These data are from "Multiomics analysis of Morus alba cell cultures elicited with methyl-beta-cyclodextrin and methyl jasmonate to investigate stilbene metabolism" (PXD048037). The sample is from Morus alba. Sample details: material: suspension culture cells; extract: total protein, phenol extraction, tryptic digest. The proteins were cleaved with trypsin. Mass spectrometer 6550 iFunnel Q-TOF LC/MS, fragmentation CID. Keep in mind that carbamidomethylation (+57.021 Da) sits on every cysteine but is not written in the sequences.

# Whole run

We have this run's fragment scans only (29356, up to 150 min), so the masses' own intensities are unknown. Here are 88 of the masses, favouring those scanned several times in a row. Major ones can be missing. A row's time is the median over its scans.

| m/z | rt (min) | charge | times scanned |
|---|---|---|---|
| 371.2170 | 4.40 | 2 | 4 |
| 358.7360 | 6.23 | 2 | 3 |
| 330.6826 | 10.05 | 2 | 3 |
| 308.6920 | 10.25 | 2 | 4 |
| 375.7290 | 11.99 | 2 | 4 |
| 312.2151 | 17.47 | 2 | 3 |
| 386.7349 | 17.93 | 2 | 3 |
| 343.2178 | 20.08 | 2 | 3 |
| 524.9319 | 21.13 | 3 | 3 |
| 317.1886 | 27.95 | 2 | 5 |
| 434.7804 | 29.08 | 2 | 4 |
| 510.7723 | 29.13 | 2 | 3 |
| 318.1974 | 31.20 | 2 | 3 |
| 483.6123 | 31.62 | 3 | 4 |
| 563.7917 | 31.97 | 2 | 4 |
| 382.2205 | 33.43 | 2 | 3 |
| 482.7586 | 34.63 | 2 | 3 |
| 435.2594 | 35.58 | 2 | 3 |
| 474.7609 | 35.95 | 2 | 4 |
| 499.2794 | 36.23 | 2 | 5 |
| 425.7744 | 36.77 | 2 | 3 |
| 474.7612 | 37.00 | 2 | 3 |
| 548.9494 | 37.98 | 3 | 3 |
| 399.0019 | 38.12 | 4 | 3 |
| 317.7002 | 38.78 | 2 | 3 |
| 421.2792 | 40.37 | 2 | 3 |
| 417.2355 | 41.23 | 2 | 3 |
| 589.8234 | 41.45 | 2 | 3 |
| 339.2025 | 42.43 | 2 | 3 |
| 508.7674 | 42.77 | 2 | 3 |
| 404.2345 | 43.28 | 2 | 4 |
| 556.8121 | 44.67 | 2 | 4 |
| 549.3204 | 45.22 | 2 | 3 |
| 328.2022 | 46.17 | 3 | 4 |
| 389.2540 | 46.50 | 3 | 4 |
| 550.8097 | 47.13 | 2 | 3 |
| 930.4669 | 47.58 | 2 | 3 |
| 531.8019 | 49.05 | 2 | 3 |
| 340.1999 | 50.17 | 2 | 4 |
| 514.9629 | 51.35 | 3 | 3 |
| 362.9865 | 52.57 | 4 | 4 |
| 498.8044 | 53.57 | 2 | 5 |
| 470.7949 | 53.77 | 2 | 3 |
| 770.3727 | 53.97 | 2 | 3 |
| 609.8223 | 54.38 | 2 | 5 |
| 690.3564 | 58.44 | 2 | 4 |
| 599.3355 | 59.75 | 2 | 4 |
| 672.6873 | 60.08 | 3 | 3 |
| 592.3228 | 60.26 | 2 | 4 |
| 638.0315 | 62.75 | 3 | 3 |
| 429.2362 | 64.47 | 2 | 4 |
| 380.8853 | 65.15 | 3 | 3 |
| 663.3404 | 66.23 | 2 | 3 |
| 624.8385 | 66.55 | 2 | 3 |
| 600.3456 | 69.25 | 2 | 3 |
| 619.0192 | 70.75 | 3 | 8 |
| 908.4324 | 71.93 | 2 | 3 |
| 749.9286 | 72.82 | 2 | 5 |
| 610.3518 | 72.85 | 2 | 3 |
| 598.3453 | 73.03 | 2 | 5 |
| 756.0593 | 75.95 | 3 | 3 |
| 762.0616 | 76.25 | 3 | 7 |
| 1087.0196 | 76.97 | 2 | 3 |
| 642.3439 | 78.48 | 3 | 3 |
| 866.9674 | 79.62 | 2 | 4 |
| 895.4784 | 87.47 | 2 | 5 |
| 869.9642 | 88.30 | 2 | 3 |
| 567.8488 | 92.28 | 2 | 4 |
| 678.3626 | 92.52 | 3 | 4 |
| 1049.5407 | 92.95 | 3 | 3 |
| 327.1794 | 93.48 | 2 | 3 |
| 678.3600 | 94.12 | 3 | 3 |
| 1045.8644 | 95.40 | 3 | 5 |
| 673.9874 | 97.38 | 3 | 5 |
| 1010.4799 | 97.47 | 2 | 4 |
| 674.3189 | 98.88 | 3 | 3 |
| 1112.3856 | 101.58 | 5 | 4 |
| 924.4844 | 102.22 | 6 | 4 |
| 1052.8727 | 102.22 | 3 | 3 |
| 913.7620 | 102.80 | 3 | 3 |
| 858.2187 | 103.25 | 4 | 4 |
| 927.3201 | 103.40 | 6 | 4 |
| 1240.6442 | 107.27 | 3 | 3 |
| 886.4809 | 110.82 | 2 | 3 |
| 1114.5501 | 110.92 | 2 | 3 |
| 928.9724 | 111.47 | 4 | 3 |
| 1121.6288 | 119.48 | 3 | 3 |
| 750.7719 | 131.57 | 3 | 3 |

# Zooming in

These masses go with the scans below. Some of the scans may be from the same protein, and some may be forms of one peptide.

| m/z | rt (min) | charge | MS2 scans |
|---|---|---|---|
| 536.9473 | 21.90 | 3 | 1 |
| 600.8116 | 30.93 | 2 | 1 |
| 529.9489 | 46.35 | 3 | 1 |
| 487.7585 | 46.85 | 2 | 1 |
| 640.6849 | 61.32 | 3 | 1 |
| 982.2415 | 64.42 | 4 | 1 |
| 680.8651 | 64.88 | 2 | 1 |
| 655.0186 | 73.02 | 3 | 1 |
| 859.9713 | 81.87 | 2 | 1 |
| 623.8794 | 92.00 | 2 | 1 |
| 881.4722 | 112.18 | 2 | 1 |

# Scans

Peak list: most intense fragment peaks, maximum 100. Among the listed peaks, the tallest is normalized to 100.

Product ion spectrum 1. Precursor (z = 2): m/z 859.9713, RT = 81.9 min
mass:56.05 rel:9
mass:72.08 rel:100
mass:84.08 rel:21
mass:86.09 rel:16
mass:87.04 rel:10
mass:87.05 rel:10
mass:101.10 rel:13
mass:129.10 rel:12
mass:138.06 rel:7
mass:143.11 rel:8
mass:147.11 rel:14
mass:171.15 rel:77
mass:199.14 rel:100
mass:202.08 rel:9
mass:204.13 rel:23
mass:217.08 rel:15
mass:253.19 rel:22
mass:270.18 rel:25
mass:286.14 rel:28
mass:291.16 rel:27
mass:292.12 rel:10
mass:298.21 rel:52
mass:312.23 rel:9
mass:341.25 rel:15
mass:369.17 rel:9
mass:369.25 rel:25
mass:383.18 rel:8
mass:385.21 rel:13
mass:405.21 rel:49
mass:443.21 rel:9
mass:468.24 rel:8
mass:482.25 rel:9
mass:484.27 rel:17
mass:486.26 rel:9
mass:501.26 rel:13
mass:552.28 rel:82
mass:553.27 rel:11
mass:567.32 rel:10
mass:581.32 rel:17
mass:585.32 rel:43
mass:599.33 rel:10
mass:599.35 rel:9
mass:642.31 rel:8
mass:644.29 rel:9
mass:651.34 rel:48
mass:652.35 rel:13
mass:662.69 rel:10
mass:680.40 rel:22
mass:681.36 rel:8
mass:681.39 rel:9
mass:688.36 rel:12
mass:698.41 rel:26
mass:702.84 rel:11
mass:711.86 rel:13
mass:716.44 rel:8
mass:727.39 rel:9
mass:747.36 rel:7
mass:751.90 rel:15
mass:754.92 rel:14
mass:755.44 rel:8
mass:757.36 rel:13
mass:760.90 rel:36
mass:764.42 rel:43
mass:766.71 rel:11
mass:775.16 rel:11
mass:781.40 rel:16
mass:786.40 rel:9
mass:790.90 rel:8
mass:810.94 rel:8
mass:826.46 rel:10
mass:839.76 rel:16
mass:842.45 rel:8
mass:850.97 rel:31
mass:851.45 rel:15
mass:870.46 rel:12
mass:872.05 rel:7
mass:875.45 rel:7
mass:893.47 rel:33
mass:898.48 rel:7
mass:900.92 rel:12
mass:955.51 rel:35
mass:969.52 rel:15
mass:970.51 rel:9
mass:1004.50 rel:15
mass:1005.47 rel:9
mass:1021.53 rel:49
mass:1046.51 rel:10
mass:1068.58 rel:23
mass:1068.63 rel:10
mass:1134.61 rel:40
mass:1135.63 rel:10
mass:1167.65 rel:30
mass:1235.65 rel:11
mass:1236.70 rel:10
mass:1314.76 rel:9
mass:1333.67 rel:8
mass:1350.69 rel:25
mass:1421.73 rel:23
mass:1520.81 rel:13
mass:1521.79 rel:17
Explained peaks: b2 = 199.14, Imm-V = 72.08, y5 = 552.28, a2 = 171.15, b3 = 298.21, y9 = 1021.53, y4 = 405.21, y6 = 651.34, b6 = 585.32, y7 = 764.42, y10 = 1134.61, y14²⁺ = 760.90, b9 = 955.51, y8 = 893.47, p-H2O²⁺ = 850.97, b11 = 1167.65, int VAD = 286.14, y3 = 291.16, b7 = 698.41, b4 = 369.25, int VVA = 270.18, y12 = 1350.69, y13 = 1421.73, y2 = 204.13, b10 = 1068.58, b7-H2O = 680.40, Imm-K-NH3 = 84.08, b5 = 484.27, Imm-L/I = 86.09, y14-H2O²⁺ = 751.90, int DT = 217.08, y9-NH3 = 1004.50, p-NH3²⁺ = 851.45, y1 = 147.11, y14 = 1520.81, y1-H2O = 129.10, y11 = 1235.65, y13-NH3²⁺ = 702.84, b8 = 826.46, b6-H2O = 567.32, int NS = 202.08, y12-NH3 = 1333.67, y8-H2O = 875.45
Putative peptide: VVVADTLQEIVFNSGK
ID confidence: confident, 99%
Protein: Protein disulfide-isomerase (L484_013361, W9R743, Morus notabilis)

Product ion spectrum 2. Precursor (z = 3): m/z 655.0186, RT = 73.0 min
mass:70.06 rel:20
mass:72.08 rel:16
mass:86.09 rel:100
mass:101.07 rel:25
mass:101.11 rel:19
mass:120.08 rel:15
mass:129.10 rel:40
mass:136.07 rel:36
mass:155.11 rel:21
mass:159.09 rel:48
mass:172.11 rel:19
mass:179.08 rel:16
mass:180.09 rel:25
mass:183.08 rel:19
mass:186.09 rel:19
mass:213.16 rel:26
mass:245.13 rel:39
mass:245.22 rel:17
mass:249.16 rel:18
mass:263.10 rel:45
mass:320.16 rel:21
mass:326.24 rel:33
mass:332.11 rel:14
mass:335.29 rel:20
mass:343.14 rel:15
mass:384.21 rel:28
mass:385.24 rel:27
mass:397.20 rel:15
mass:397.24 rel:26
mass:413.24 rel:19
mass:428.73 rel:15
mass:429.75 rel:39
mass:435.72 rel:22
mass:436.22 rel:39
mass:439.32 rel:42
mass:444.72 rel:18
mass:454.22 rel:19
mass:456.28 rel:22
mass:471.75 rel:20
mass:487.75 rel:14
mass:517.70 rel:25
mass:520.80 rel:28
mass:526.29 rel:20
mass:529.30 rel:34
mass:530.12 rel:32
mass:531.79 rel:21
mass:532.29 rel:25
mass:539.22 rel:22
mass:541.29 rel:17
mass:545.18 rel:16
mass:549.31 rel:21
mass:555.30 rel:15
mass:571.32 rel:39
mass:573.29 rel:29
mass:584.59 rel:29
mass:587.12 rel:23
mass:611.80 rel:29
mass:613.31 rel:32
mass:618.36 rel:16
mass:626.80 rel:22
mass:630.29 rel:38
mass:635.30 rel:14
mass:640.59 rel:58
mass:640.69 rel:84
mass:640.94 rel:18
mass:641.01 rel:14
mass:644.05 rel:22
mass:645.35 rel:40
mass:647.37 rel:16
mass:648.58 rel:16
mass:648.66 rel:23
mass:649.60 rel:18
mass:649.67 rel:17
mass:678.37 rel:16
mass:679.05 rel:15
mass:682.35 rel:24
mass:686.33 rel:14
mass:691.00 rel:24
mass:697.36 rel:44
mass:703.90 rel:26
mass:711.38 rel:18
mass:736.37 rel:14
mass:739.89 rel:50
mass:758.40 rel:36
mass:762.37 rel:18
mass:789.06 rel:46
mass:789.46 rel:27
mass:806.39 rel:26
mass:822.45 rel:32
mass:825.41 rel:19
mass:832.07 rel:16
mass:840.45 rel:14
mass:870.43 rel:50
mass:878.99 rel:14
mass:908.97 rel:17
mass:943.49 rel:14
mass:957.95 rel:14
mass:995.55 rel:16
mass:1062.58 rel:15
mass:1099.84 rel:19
Explained peaks: Imm-L/I = 86.09, Imm-W = 159.09, y1-H2O = 129.10, y13²⁺ = 758.40, Imm-Y = 136.07, y4 = 529.30, y14²⁺ = 822.45, y9²⁺ 13C = 532.29, b11²⁺ = 682.35, y9²⁺ = 531.79, b2 = 320.16, Imm-P = 70.06, Imm-K = 101.11, b15²⁺ = 908.97, Imm-V = 72.08, y9 = 1062.58, y15²⁺ = 878.99
Putative peptide: [+43.0058]-YLKPNLEPDHIAPWVK
ID confidence: doubtful, 35%
Protein: Protein disulfide-isomerase (L484_013361, W9R743, Morus notabilis), if the peptide is right

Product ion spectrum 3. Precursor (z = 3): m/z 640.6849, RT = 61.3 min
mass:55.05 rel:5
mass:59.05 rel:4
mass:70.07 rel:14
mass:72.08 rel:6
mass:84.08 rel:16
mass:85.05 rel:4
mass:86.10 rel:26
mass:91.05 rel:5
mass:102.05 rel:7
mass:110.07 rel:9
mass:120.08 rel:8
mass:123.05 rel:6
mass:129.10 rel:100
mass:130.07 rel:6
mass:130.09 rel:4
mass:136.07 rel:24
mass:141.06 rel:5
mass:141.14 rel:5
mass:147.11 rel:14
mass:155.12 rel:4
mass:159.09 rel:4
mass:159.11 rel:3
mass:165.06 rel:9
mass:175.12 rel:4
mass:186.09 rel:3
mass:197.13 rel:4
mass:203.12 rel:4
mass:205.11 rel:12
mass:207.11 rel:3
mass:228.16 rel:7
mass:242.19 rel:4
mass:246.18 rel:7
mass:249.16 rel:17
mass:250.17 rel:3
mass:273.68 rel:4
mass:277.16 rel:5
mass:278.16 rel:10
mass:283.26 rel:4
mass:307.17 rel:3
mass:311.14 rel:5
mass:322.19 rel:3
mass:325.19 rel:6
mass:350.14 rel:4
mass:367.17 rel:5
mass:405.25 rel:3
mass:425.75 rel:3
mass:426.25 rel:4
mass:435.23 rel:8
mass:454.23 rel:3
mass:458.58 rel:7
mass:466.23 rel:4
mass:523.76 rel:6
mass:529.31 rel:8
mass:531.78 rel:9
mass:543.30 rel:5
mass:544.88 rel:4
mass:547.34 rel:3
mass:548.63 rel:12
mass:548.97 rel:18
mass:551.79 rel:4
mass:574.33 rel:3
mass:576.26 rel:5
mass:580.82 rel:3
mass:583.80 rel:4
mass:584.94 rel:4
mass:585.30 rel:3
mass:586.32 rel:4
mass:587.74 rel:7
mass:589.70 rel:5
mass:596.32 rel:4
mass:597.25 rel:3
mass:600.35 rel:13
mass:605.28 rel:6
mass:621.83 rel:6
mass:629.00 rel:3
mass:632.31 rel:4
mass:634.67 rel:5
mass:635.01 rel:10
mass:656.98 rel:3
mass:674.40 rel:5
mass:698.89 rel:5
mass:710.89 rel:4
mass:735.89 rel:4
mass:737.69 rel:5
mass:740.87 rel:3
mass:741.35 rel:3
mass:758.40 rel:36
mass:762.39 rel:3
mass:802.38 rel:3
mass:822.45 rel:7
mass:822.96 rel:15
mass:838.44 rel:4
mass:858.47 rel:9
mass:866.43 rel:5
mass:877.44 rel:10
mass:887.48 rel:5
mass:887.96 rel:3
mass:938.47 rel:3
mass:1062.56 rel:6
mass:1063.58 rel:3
Explained peaks: y1-H2O = 129.10, y13²⁺ = 758.40, Imm-L/I = 86.10, Imm-Y = 136.07, a2 = 249.16, Imm-K-NH3 = 84.08, Imm-P = 70.07, y1 = 147.11, y5 = 600.35, p-NH3³⁺ = 635.01, Imm-H = 110.07, y9²⁺ = 531.78, b7 = 858.47, y4 = 529.31, y14²⁺ = 822.45, Imm-E = 102.05, y2 = 246.18, y9 = 1062.56, int PNL = 325.19, Imm-V = 72.08, p-H2O³⁺ = 634.67, b2 = 277.16, b15²⁺ = 887.48, y1-NH3 = 130.09, b13-H2O²⁺ = 735.89, Imm-W = 159.09, y10²⁺ = 596.32, y7²⁺ 13C = 426.25, y7²⁺ = 425.75, int HIA = 322.19, b3 = 405.25, int PNLE = 454.23
Putative peptide: YLKPNLEPDHIAPWVK
ID confidence: confident, 99%
Protein: Protein disulfide-isomerase (L484_013361, W9R743, Morus notabilis)

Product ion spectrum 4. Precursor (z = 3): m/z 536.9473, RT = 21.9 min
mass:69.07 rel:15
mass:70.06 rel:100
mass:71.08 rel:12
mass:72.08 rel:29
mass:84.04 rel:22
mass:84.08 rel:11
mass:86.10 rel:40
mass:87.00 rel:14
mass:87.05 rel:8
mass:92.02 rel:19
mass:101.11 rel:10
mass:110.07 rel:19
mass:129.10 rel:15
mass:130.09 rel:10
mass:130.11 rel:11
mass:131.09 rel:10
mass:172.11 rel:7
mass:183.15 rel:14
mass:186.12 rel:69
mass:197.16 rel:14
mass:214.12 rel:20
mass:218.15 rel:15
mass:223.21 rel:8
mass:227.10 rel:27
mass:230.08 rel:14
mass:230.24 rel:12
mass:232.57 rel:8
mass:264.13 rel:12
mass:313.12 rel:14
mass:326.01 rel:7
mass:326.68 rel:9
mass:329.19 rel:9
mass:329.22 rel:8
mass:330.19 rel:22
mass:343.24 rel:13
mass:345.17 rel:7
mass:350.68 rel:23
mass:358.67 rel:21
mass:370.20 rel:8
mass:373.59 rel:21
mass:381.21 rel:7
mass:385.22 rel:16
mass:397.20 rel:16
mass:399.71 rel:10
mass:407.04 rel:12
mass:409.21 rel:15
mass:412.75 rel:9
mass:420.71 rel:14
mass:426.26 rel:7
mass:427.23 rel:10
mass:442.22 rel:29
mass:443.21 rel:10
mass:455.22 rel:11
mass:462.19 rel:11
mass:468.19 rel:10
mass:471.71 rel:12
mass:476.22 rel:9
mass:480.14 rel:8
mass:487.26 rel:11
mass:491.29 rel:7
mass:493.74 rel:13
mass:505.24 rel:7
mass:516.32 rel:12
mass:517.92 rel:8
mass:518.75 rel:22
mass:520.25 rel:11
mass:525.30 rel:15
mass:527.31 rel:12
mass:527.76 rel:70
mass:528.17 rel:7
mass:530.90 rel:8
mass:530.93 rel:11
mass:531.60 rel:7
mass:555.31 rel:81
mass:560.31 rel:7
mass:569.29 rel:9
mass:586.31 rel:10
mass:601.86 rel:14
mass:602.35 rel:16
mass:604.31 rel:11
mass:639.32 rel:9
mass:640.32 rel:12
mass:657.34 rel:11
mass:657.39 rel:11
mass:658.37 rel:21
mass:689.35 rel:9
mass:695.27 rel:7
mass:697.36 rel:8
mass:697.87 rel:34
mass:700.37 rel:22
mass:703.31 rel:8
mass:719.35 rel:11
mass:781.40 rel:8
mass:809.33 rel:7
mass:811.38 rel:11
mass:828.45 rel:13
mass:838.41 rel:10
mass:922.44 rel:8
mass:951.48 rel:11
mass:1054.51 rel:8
Explained peaks: Imm-P = 70.06, b5 = 555.31, y9²⁺ = 527.76, Imm-L/I = 86.10, b4 = 442.22, Imm-V = 72.08, y6²⁺ = 350.68, y6 = 700.37, Imm-E-H2O = 84.04, y9-H2O²⁺ = 518.75, y3 = 343.24, p-H2O³⁺ = 530.93, y7-NH3 = 811.38, y5 = 586.31, a1 = 101.11, b10²⁺ = 569.29, b6²⁺ = 326.68, b7 = 781.40, y12²⁺ = 697.36, y9 = 1054.51, Imm-N = 87.05, b3 = 345.17
Putative peptide: KSEPIPEQNNEPVK
ID confidence: confident, 99%
Protein: Protein disulfide-isomerase (L484_013361, W9R743, Morus notabilis)

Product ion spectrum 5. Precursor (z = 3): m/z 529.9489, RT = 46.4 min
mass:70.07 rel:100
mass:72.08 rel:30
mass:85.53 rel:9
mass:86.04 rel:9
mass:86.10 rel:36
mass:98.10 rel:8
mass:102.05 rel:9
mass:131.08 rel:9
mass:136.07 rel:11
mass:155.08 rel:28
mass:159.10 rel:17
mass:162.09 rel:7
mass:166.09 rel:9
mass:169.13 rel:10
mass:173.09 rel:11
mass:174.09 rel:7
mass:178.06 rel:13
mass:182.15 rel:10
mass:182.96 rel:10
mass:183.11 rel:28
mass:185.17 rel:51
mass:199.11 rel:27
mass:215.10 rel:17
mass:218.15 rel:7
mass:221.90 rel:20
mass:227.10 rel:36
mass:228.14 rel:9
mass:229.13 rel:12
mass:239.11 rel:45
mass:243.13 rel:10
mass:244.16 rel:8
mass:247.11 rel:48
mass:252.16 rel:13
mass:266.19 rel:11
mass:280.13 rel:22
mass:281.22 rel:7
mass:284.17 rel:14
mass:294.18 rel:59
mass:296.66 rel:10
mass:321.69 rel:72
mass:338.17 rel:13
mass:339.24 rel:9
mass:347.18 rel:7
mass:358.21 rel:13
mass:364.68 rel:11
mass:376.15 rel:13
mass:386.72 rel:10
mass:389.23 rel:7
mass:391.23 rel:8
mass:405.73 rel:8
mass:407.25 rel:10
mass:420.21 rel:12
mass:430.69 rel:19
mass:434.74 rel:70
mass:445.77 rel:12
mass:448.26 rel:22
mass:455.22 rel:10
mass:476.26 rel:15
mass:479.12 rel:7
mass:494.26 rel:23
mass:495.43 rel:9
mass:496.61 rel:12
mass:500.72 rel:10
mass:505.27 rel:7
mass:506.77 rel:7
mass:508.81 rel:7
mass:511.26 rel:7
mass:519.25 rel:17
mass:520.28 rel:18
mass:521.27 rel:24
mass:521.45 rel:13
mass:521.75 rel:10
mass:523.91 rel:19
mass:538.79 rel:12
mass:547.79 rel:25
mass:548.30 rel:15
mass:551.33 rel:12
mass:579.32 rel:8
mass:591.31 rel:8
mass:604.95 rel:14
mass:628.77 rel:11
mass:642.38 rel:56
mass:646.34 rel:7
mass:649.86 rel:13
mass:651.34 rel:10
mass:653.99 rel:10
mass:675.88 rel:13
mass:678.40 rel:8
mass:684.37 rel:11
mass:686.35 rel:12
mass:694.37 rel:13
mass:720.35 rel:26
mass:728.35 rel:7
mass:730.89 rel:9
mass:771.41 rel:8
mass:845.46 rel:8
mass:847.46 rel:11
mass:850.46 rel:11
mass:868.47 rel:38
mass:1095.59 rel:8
Explained peaks: Imm-P = 70.07, y6²⁺ = 321.69, y8²⁺ = 434.74, int PPV = 294.18, y6 = 642.38, y8 = 868.47, Imm-V = 72.08, b7 = 720.35, y10²⁺ = 547.79, b5 = 494.26, b3-H2O = 280.13, int PPVPE = 520.28, y13²⁺ = 694.37, y8-H2O = 850.46, a1 = 102.05, int PPVP = 391.23, b6 = 591.31
Putative peptide: EAPPVPEPEPVVAEK
ID confidence: fairly confident, 85%
Protein: Patellin-3 (L484_008304, W9RNQ0, Morus notabilis)

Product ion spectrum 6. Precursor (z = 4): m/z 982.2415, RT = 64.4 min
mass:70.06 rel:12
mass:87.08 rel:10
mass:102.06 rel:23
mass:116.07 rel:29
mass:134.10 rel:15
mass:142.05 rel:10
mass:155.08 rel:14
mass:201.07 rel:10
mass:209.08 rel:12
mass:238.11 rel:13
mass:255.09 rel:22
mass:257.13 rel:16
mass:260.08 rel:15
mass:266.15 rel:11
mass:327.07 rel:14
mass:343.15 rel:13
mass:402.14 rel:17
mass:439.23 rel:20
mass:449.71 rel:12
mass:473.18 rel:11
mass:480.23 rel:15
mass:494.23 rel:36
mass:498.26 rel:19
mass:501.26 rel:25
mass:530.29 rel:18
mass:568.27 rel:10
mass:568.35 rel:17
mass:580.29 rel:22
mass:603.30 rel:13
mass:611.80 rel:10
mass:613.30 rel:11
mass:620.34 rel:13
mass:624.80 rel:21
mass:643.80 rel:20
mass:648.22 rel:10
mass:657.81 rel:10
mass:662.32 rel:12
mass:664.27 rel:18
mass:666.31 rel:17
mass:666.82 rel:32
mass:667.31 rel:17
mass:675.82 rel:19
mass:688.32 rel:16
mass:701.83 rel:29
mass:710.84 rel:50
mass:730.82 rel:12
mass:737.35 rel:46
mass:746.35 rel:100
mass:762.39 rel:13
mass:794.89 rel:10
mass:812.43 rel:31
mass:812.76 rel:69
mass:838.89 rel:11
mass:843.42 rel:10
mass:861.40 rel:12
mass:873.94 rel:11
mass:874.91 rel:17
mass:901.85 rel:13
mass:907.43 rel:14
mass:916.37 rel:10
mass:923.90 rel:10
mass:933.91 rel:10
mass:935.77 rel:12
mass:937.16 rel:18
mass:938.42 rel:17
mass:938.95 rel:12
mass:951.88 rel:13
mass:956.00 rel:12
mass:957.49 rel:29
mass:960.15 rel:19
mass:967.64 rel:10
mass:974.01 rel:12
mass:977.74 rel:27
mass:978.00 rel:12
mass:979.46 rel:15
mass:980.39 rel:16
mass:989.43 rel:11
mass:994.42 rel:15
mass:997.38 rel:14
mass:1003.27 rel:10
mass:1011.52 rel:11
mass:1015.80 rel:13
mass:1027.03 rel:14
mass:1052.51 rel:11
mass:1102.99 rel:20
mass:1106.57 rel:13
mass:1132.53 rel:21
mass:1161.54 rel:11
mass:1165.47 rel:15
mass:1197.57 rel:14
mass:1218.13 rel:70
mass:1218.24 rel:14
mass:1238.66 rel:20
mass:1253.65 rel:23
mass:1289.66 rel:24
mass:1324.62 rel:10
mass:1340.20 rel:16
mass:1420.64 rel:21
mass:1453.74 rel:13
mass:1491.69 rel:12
Explained peaks: b15²⁺ = 746.35, y23²⁺ = 1218.13, y23³⁺ 13C = 812.76, b14²⁺ = 710.84, b15-H2O²⁺ = 737.35, y23³⁺ = 812.43, b14-H2O²⁺ = 701.83, y8 = 957.49, p-H2O⁴⁺ = 977.74, y24²⁺ = 1253.65, Imm-E = 102.06, b2-H2O = 255.09, b12²⁺ = 624.80, y11 = 1238.66, y28³⁺ = 960.15, b3 = 402.14, b13-H2O²⁺ = 666.31, b9-H2O²⁺ = 480.23, y5 = 603.30, y14²⁺ = 762.39, b15 = 1491.69, p-NH3⁴⁺ = 978.00, Imm-P = 70.06, b21²⁺ = 1052.51, y7-NH3 = 843.42, b16²⁺ = 794.89
Putative peptide: [+42.0106]-TEEAHKPAAAAETAAPSAEEVTVVADVPLAPEKPETEK
ID confidence: fairly confident, 90%
Protein: Patellin-3 (L484_008304, W9RNQ0, Morus notabilis)

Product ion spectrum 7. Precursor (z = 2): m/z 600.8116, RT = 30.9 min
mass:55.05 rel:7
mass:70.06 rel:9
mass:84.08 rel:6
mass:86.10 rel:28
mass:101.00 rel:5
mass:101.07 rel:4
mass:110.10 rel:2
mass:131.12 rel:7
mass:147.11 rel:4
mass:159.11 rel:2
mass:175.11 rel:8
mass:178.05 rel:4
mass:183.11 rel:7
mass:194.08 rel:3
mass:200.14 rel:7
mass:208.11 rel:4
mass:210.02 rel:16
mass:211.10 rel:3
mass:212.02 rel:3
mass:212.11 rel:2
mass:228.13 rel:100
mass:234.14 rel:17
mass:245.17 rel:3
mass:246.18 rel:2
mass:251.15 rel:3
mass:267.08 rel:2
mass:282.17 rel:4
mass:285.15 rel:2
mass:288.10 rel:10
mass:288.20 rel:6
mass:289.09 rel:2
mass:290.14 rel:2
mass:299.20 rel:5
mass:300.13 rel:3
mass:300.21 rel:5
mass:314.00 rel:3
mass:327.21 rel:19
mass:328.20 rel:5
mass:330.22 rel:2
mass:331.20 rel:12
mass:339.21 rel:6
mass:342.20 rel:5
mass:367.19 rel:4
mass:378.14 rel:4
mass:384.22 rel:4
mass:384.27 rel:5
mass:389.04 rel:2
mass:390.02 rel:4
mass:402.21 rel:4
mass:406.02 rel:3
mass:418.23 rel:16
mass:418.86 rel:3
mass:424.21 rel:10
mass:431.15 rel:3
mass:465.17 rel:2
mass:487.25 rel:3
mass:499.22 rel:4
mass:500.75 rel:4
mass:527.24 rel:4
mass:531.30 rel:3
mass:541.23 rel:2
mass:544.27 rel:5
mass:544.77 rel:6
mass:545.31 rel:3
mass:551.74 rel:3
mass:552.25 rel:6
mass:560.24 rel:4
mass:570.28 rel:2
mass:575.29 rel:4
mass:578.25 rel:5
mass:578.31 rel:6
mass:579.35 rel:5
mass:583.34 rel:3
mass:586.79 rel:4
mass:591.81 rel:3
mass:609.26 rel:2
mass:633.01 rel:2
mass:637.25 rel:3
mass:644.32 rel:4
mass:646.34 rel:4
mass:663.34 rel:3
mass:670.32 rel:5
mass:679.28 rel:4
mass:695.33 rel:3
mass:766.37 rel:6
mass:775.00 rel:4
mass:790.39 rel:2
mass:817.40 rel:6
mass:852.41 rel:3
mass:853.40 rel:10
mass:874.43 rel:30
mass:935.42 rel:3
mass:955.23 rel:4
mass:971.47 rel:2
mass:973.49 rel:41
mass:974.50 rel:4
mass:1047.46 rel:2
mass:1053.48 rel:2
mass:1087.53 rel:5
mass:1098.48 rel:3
Explained peaks: b2 = 228.13, y10 = 973.49, y9 = 874.43, Imm-L/I = 86.10, b3 = 327.21, y2 = 234.14, y4 = 418.23, y3 = 331.20, b9-NH3 = 853.40, Imm-P = 70.06, a2 = 200.14, b8-NH3 = 766.37, y8 = 817.40, y11²⁺ 13C = 544.77, b7 = 670.32, y11 = 1087.53, y11²⁺ = 544.27, b4 = 384.22, y6 = 646.34, b4-NH3 = 367.19, y10²⁺ = 487.25, p-H2O²⁺ = 591.81, b9-H2O = 852.41, b2-NH3 = 211.10
Putative peptide: LNVGGNDISPSK
ID confidence: fairly confident, 90%
Protein: non-specific serine/threonine protein kinase (L484_004228, W9R6C4, Morus notabilis)

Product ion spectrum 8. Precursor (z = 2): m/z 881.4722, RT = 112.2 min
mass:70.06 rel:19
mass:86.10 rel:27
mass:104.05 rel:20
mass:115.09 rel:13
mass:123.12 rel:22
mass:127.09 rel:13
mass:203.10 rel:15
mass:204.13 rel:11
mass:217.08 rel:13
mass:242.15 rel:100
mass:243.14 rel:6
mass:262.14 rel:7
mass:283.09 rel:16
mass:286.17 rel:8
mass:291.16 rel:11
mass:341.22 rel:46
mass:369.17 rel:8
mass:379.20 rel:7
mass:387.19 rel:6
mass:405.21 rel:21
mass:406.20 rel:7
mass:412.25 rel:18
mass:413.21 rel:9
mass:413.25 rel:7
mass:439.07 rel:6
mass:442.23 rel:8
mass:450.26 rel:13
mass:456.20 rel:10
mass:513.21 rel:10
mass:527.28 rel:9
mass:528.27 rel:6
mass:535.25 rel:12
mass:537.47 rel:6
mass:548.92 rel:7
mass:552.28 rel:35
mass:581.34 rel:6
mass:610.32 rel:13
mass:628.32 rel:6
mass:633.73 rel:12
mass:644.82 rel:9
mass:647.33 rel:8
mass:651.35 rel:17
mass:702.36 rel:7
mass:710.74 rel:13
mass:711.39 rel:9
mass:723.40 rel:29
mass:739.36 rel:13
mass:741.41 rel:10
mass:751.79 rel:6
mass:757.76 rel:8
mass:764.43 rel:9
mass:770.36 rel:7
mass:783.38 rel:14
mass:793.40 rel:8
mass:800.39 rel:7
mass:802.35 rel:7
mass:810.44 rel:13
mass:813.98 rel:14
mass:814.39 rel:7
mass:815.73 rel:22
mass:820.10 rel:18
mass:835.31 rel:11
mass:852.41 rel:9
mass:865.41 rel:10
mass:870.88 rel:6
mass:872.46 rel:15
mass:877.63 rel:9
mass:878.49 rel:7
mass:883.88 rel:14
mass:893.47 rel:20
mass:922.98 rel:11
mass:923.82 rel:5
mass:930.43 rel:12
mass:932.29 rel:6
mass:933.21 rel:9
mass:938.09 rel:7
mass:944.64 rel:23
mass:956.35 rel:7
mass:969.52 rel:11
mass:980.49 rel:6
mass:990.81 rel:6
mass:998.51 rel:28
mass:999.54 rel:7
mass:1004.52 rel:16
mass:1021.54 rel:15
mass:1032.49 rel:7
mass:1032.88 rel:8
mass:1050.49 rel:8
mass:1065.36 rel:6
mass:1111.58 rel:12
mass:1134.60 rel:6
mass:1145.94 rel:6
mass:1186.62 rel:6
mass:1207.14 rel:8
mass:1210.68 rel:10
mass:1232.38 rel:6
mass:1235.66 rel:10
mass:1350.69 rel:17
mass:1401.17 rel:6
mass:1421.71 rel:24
Compared with scan 1, the neutral mass is about 43.00 Da heavier. The peaks in common include that scan's y6, y7, y8, y9, y10, y11, y12 and y13. Shifted by that mass: that scan's b2 to 242.15, b3 to 341.22, b4 to 412.25, b5 to 527.28, b6 to 628.32.
Explained peaks: b2 = 242.15, b3 = 341.22, y5 = 552.28, b7-H2O = 723.40, b9 = 998.51, Imm-L/I = 86.10, y13 = 1421.71, y4 = 405.21, y8 = 893.47, b4 = 412.25, y6 = 651.35, y12 = 1350.69, y9-NH3 = 1004.52, p-H2O²⁺ = 872.46, y9 = 1021.54, b6-H2O = 610.32, a1 = 115.09, y15²⁺ = 810.44, y5-NH3 = 535.25, b10 = 1111.58, y2 = 204.13, y3 = 291.16, y11 = 1235.66, b11 = 1210.68, b7 = 741.41, b5 = 527.28, y7 = 764.43, y13-H2O²⁺ = 702.36, y10 = 1134.60, int VADT = 387.19, b9-H2O = 980.49, b6 = 628.32
Putative peptide: [+43.0058]-VVVADTLQEIVFNSGK
ID confidence: fairly confident, 85%
Protein: Protein disulfide-isomerase (L484_013361, W9R743, Morus notabilis)

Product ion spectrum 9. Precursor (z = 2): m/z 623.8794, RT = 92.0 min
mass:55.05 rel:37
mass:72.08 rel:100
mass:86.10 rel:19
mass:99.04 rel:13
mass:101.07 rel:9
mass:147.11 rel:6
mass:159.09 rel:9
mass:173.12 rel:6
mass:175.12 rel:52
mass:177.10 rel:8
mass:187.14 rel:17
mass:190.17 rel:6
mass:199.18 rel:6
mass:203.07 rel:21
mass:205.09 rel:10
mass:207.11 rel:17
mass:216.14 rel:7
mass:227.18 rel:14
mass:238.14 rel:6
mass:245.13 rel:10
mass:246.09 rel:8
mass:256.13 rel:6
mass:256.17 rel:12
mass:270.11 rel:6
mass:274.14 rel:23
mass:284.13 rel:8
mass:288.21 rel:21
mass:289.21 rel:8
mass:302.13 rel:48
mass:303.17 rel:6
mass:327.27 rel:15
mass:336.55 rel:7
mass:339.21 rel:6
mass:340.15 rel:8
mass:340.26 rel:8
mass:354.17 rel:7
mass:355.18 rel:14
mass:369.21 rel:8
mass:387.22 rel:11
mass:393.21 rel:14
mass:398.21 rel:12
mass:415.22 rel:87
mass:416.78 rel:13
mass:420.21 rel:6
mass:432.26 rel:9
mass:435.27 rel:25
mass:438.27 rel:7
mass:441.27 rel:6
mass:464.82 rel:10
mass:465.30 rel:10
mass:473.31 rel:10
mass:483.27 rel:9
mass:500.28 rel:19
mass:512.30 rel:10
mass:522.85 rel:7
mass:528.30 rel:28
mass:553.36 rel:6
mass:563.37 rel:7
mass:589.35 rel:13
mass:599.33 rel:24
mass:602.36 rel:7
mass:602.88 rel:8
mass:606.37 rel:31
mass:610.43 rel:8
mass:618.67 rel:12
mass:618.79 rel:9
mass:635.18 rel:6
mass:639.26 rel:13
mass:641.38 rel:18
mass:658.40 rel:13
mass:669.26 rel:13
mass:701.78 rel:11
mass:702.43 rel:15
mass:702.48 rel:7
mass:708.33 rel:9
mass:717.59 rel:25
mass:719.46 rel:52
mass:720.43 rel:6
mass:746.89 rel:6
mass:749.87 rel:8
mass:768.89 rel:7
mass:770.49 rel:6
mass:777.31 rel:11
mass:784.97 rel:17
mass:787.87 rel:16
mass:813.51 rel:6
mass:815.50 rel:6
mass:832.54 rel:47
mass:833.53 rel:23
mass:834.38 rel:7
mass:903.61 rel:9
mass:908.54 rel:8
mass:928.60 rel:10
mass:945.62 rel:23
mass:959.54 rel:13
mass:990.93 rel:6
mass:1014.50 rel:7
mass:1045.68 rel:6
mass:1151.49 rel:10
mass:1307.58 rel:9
Explained peaks: Imm-V = 72.08, b4 = 415.22, y5 = 719.46, y1 = 175.12, b3 = 302.13, y6 = 832.54, y4 = 606.37, b5 = 528.30, y3 = 435.27, a3 = 274.14, y7 = 945.62, b2 = 203.07, y2 = 288.21, Imm-L/I = 86.10, b6 = 641.38, y5-NH3 = 702.43, int IL = 227.18, y6²⁺ = 416.78, b8 = 959.54, y4-NH3 = 589.35, y7-NH3 = 928.60, y7²⁺ = 473.31, int LK[+43.0058]F = 432.26, int ILL = 340.26, y8²⁺ = 522.85, int DVIL = 441.27, y6-NH3 = 815.50, int IL-CO = 199.18
Putative peptide: SDVILLK[+43.0058]FLR
ID confidence: fairly confident, 85%
Protein: Patellin-3 (L484_008304, W9RNQ0, Morus notabilis)

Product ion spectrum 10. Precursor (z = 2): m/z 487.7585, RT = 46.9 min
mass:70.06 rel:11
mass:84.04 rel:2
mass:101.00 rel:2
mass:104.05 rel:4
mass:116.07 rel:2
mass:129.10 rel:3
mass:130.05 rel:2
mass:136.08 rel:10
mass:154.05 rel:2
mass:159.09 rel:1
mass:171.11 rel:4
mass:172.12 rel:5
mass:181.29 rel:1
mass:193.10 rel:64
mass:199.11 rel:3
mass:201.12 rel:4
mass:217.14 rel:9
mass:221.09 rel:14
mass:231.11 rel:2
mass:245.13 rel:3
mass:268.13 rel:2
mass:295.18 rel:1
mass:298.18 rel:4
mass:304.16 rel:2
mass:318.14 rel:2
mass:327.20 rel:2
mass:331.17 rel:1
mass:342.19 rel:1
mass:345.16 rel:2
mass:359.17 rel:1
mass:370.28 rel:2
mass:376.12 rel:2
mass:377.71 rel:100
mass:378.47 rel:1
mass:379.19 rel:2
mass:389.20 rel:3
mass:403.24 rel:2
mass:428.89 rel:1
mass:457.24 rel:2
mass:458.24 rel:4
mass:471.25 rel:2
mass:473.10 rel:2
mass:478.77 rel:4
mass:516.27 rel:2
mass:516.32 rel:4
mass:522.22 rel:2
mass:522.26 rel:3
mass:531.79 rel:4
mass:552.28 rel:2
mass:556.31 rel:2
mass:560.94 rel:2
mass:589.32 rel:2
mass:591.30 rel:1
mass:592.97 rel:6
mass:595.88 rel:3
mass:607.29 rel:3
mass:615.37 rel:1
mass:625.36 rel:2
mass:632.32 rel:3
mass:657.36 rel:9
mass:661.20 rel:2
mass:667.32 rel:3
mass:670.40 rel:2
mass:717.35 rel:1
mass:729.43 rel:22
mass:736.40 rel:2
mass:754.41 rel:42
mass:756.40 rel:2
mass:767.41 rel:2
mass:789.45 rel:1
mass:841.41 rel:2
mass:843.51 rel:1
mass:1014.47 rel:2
Explained peaks: y6²⁺ = 377.71, a2 = 193.10, y6 = 754.41, b2 = 221.09, Imm-P = 70.06, Imm-Y = 136.08, y5 = 657.36, int PTV = 298.18, int PT-CO = 171.11, y1-H2O = 129.10, int PT = 199.11, y6-H2O = 736.40, b3 = 318.14, y3 = 457.24, y4 = 556.31
Putative peptide: GYPTVYFK
ID confidence: fairly confident, 85%
Protein: Protein disulfide-isomerase (L484_013361, W9R743, Morus notabilis)

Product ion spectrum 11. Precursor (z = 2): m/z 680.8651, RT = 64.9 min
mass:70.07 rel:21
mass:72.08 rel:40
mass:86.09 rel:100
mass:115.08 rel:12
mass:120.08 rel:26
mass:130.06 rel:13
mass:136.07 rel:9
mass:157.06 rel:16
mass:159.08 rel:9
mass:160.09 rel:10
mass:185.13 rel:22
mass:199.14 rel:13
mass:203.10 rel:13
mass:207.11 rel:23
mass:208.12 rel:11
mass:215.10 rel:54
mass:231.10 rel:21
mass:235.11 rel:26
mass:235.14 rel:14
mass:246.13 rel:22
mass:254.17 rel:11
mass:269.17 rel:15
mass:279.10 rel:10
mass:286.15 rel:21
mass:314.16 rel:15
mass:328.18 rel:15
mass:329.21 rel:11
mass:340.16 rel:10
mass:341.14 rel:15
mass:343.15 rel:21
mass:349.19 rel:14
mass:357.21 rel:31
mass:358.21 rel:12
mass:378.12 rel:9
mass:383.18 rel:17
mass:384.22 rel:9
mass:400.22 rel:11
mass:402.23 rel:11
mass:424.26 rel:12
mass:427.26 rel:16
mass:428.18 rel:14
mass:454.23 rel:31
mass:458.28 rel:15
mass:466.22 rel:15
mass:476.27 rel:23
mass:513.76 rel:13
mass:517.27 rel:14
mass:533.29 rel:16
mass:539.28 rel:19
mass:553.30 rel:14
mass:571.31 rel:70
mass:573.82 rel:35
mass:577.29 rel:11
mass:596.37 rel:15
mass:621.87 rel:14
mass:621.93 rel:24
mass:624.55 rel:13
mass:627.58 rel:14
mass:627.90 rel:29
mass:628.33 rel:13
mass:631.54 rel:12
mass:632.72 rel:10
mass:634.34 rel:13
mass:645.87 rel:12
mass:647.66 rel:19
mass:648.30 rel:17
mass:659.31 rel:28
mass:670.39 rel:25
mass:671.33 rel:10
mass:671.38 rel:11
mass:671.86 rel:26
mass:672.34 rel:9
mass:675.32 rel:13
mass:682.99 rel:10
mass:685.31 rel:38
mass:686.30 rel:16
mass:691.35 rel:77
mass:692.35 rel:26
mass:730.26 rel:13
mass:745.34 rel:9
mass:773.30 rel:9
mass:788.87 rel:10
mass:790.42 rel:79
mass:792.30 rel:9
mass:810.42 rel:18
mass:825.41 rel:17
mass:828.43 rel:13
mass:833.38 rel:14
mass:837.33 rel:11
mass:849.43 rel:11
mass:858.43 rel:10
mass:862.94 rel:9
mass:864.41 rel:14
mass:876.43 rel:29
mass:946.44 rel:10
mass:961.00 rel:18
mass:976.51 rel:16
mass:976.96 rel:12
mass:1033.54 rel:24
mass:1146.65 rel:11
Explained peaks: Imm-L/I = 86.09, y8 = 790.42, y7 = 691.35, b6 = 571.31, b2 = 215.10, Imm-V = 72.08, y12²⁺ = 573.82, b5-H2O = 454.23, p-H2O²⁺ = 671.86, Imm-F = 120.08, b7 = 670.39, y11 = 1033.54, y4 = 476.27, Imm-P = 70.07, b9-H2O = 810.42, y5 = 533.29, y10 = 976.51, b3 = 328.18, y11²⁺ = 517.27, b6-H2O = 553.30, y6 = 634.34, b9 = 828.43, y12 = 1146.65, p-NH3²⁺ = 672.34
Putative peptide: VDIGSVVGTGPFGR
ID confidence: confident, 99%
Protein: Dihydrolipoamide acetyltransferase component of pyruvate dehydrogenase complex (L484_016376, W9RW48, Morus notabilis)

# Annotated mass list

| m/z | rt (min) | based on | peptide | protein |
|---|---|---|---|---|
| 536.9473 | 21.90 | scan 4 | KSEPIPEQNNEPVK | Protein disulfide-isomerase (W9R743) |
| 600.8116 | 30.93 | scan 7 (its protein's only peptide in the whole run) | LNVGGNDISPSK | non-specific serine/threonine protein kinase (W9R6C4) (rests on one peptide) |
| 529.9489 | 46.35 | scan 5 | EAPPVPEPEPVVAEK | Patellin-3 (W9RNQ0) |
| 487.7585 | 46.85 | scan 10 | GYPTVYFK | Protein disulfide-isomerase (W9R743) |
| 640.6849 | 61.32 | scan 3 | YLKPNLEPDHIAPWVK | Protein disulfide-isomerase (W9R743) |
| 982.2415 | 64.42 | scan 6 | [+42.0106]-TEEAHKPAAAAETAAPSAEEVTVVADVPLAPEKPETEK | Patellin-3 (W9RNQ0) |
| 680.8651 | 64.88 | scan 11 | VDIGSVVGTGPFGR | Dihydrolipoamide acetyltransferase component of pyruvate dehydrogenase complex (W9RW48) |
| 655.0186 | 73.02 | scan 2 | [+43.0058]-YLKPNLEPDHIAPWVK (only a guess) | Protein disulfide-isomerase (W9R743), if the peptide is right |
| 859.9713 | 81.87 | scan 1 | VVVADTLQEIVFNSGK | Protein disulfide-isomerase (W9R743) |
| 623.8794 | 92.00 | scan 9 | SDVILLK[+43.0058]FLR | Patellin-3 (W9RNQ0) |
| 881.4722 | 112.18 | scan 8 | [+43.0058]-VVVADTLQEIVFNSGK | Protein disulfide-isomerase (W9R743) |

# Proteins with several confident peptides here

- Scans 1, 3, 4, 8 and 10: 4 peptides of Protein disulfide-isomerase (L484_013361, W9R743, Morus notabilis). These scans cover residues 336-351, 363-392 and 447-454 of its 502 residues. Scan 2 may belong here too.
- Scans 5, 6 and 9: 3 peptides of Patellin-3 (L484_008304, W9RNQ0, Morus notabilis). These scans cover residues 2-54 and 309-318 of its 635 residues.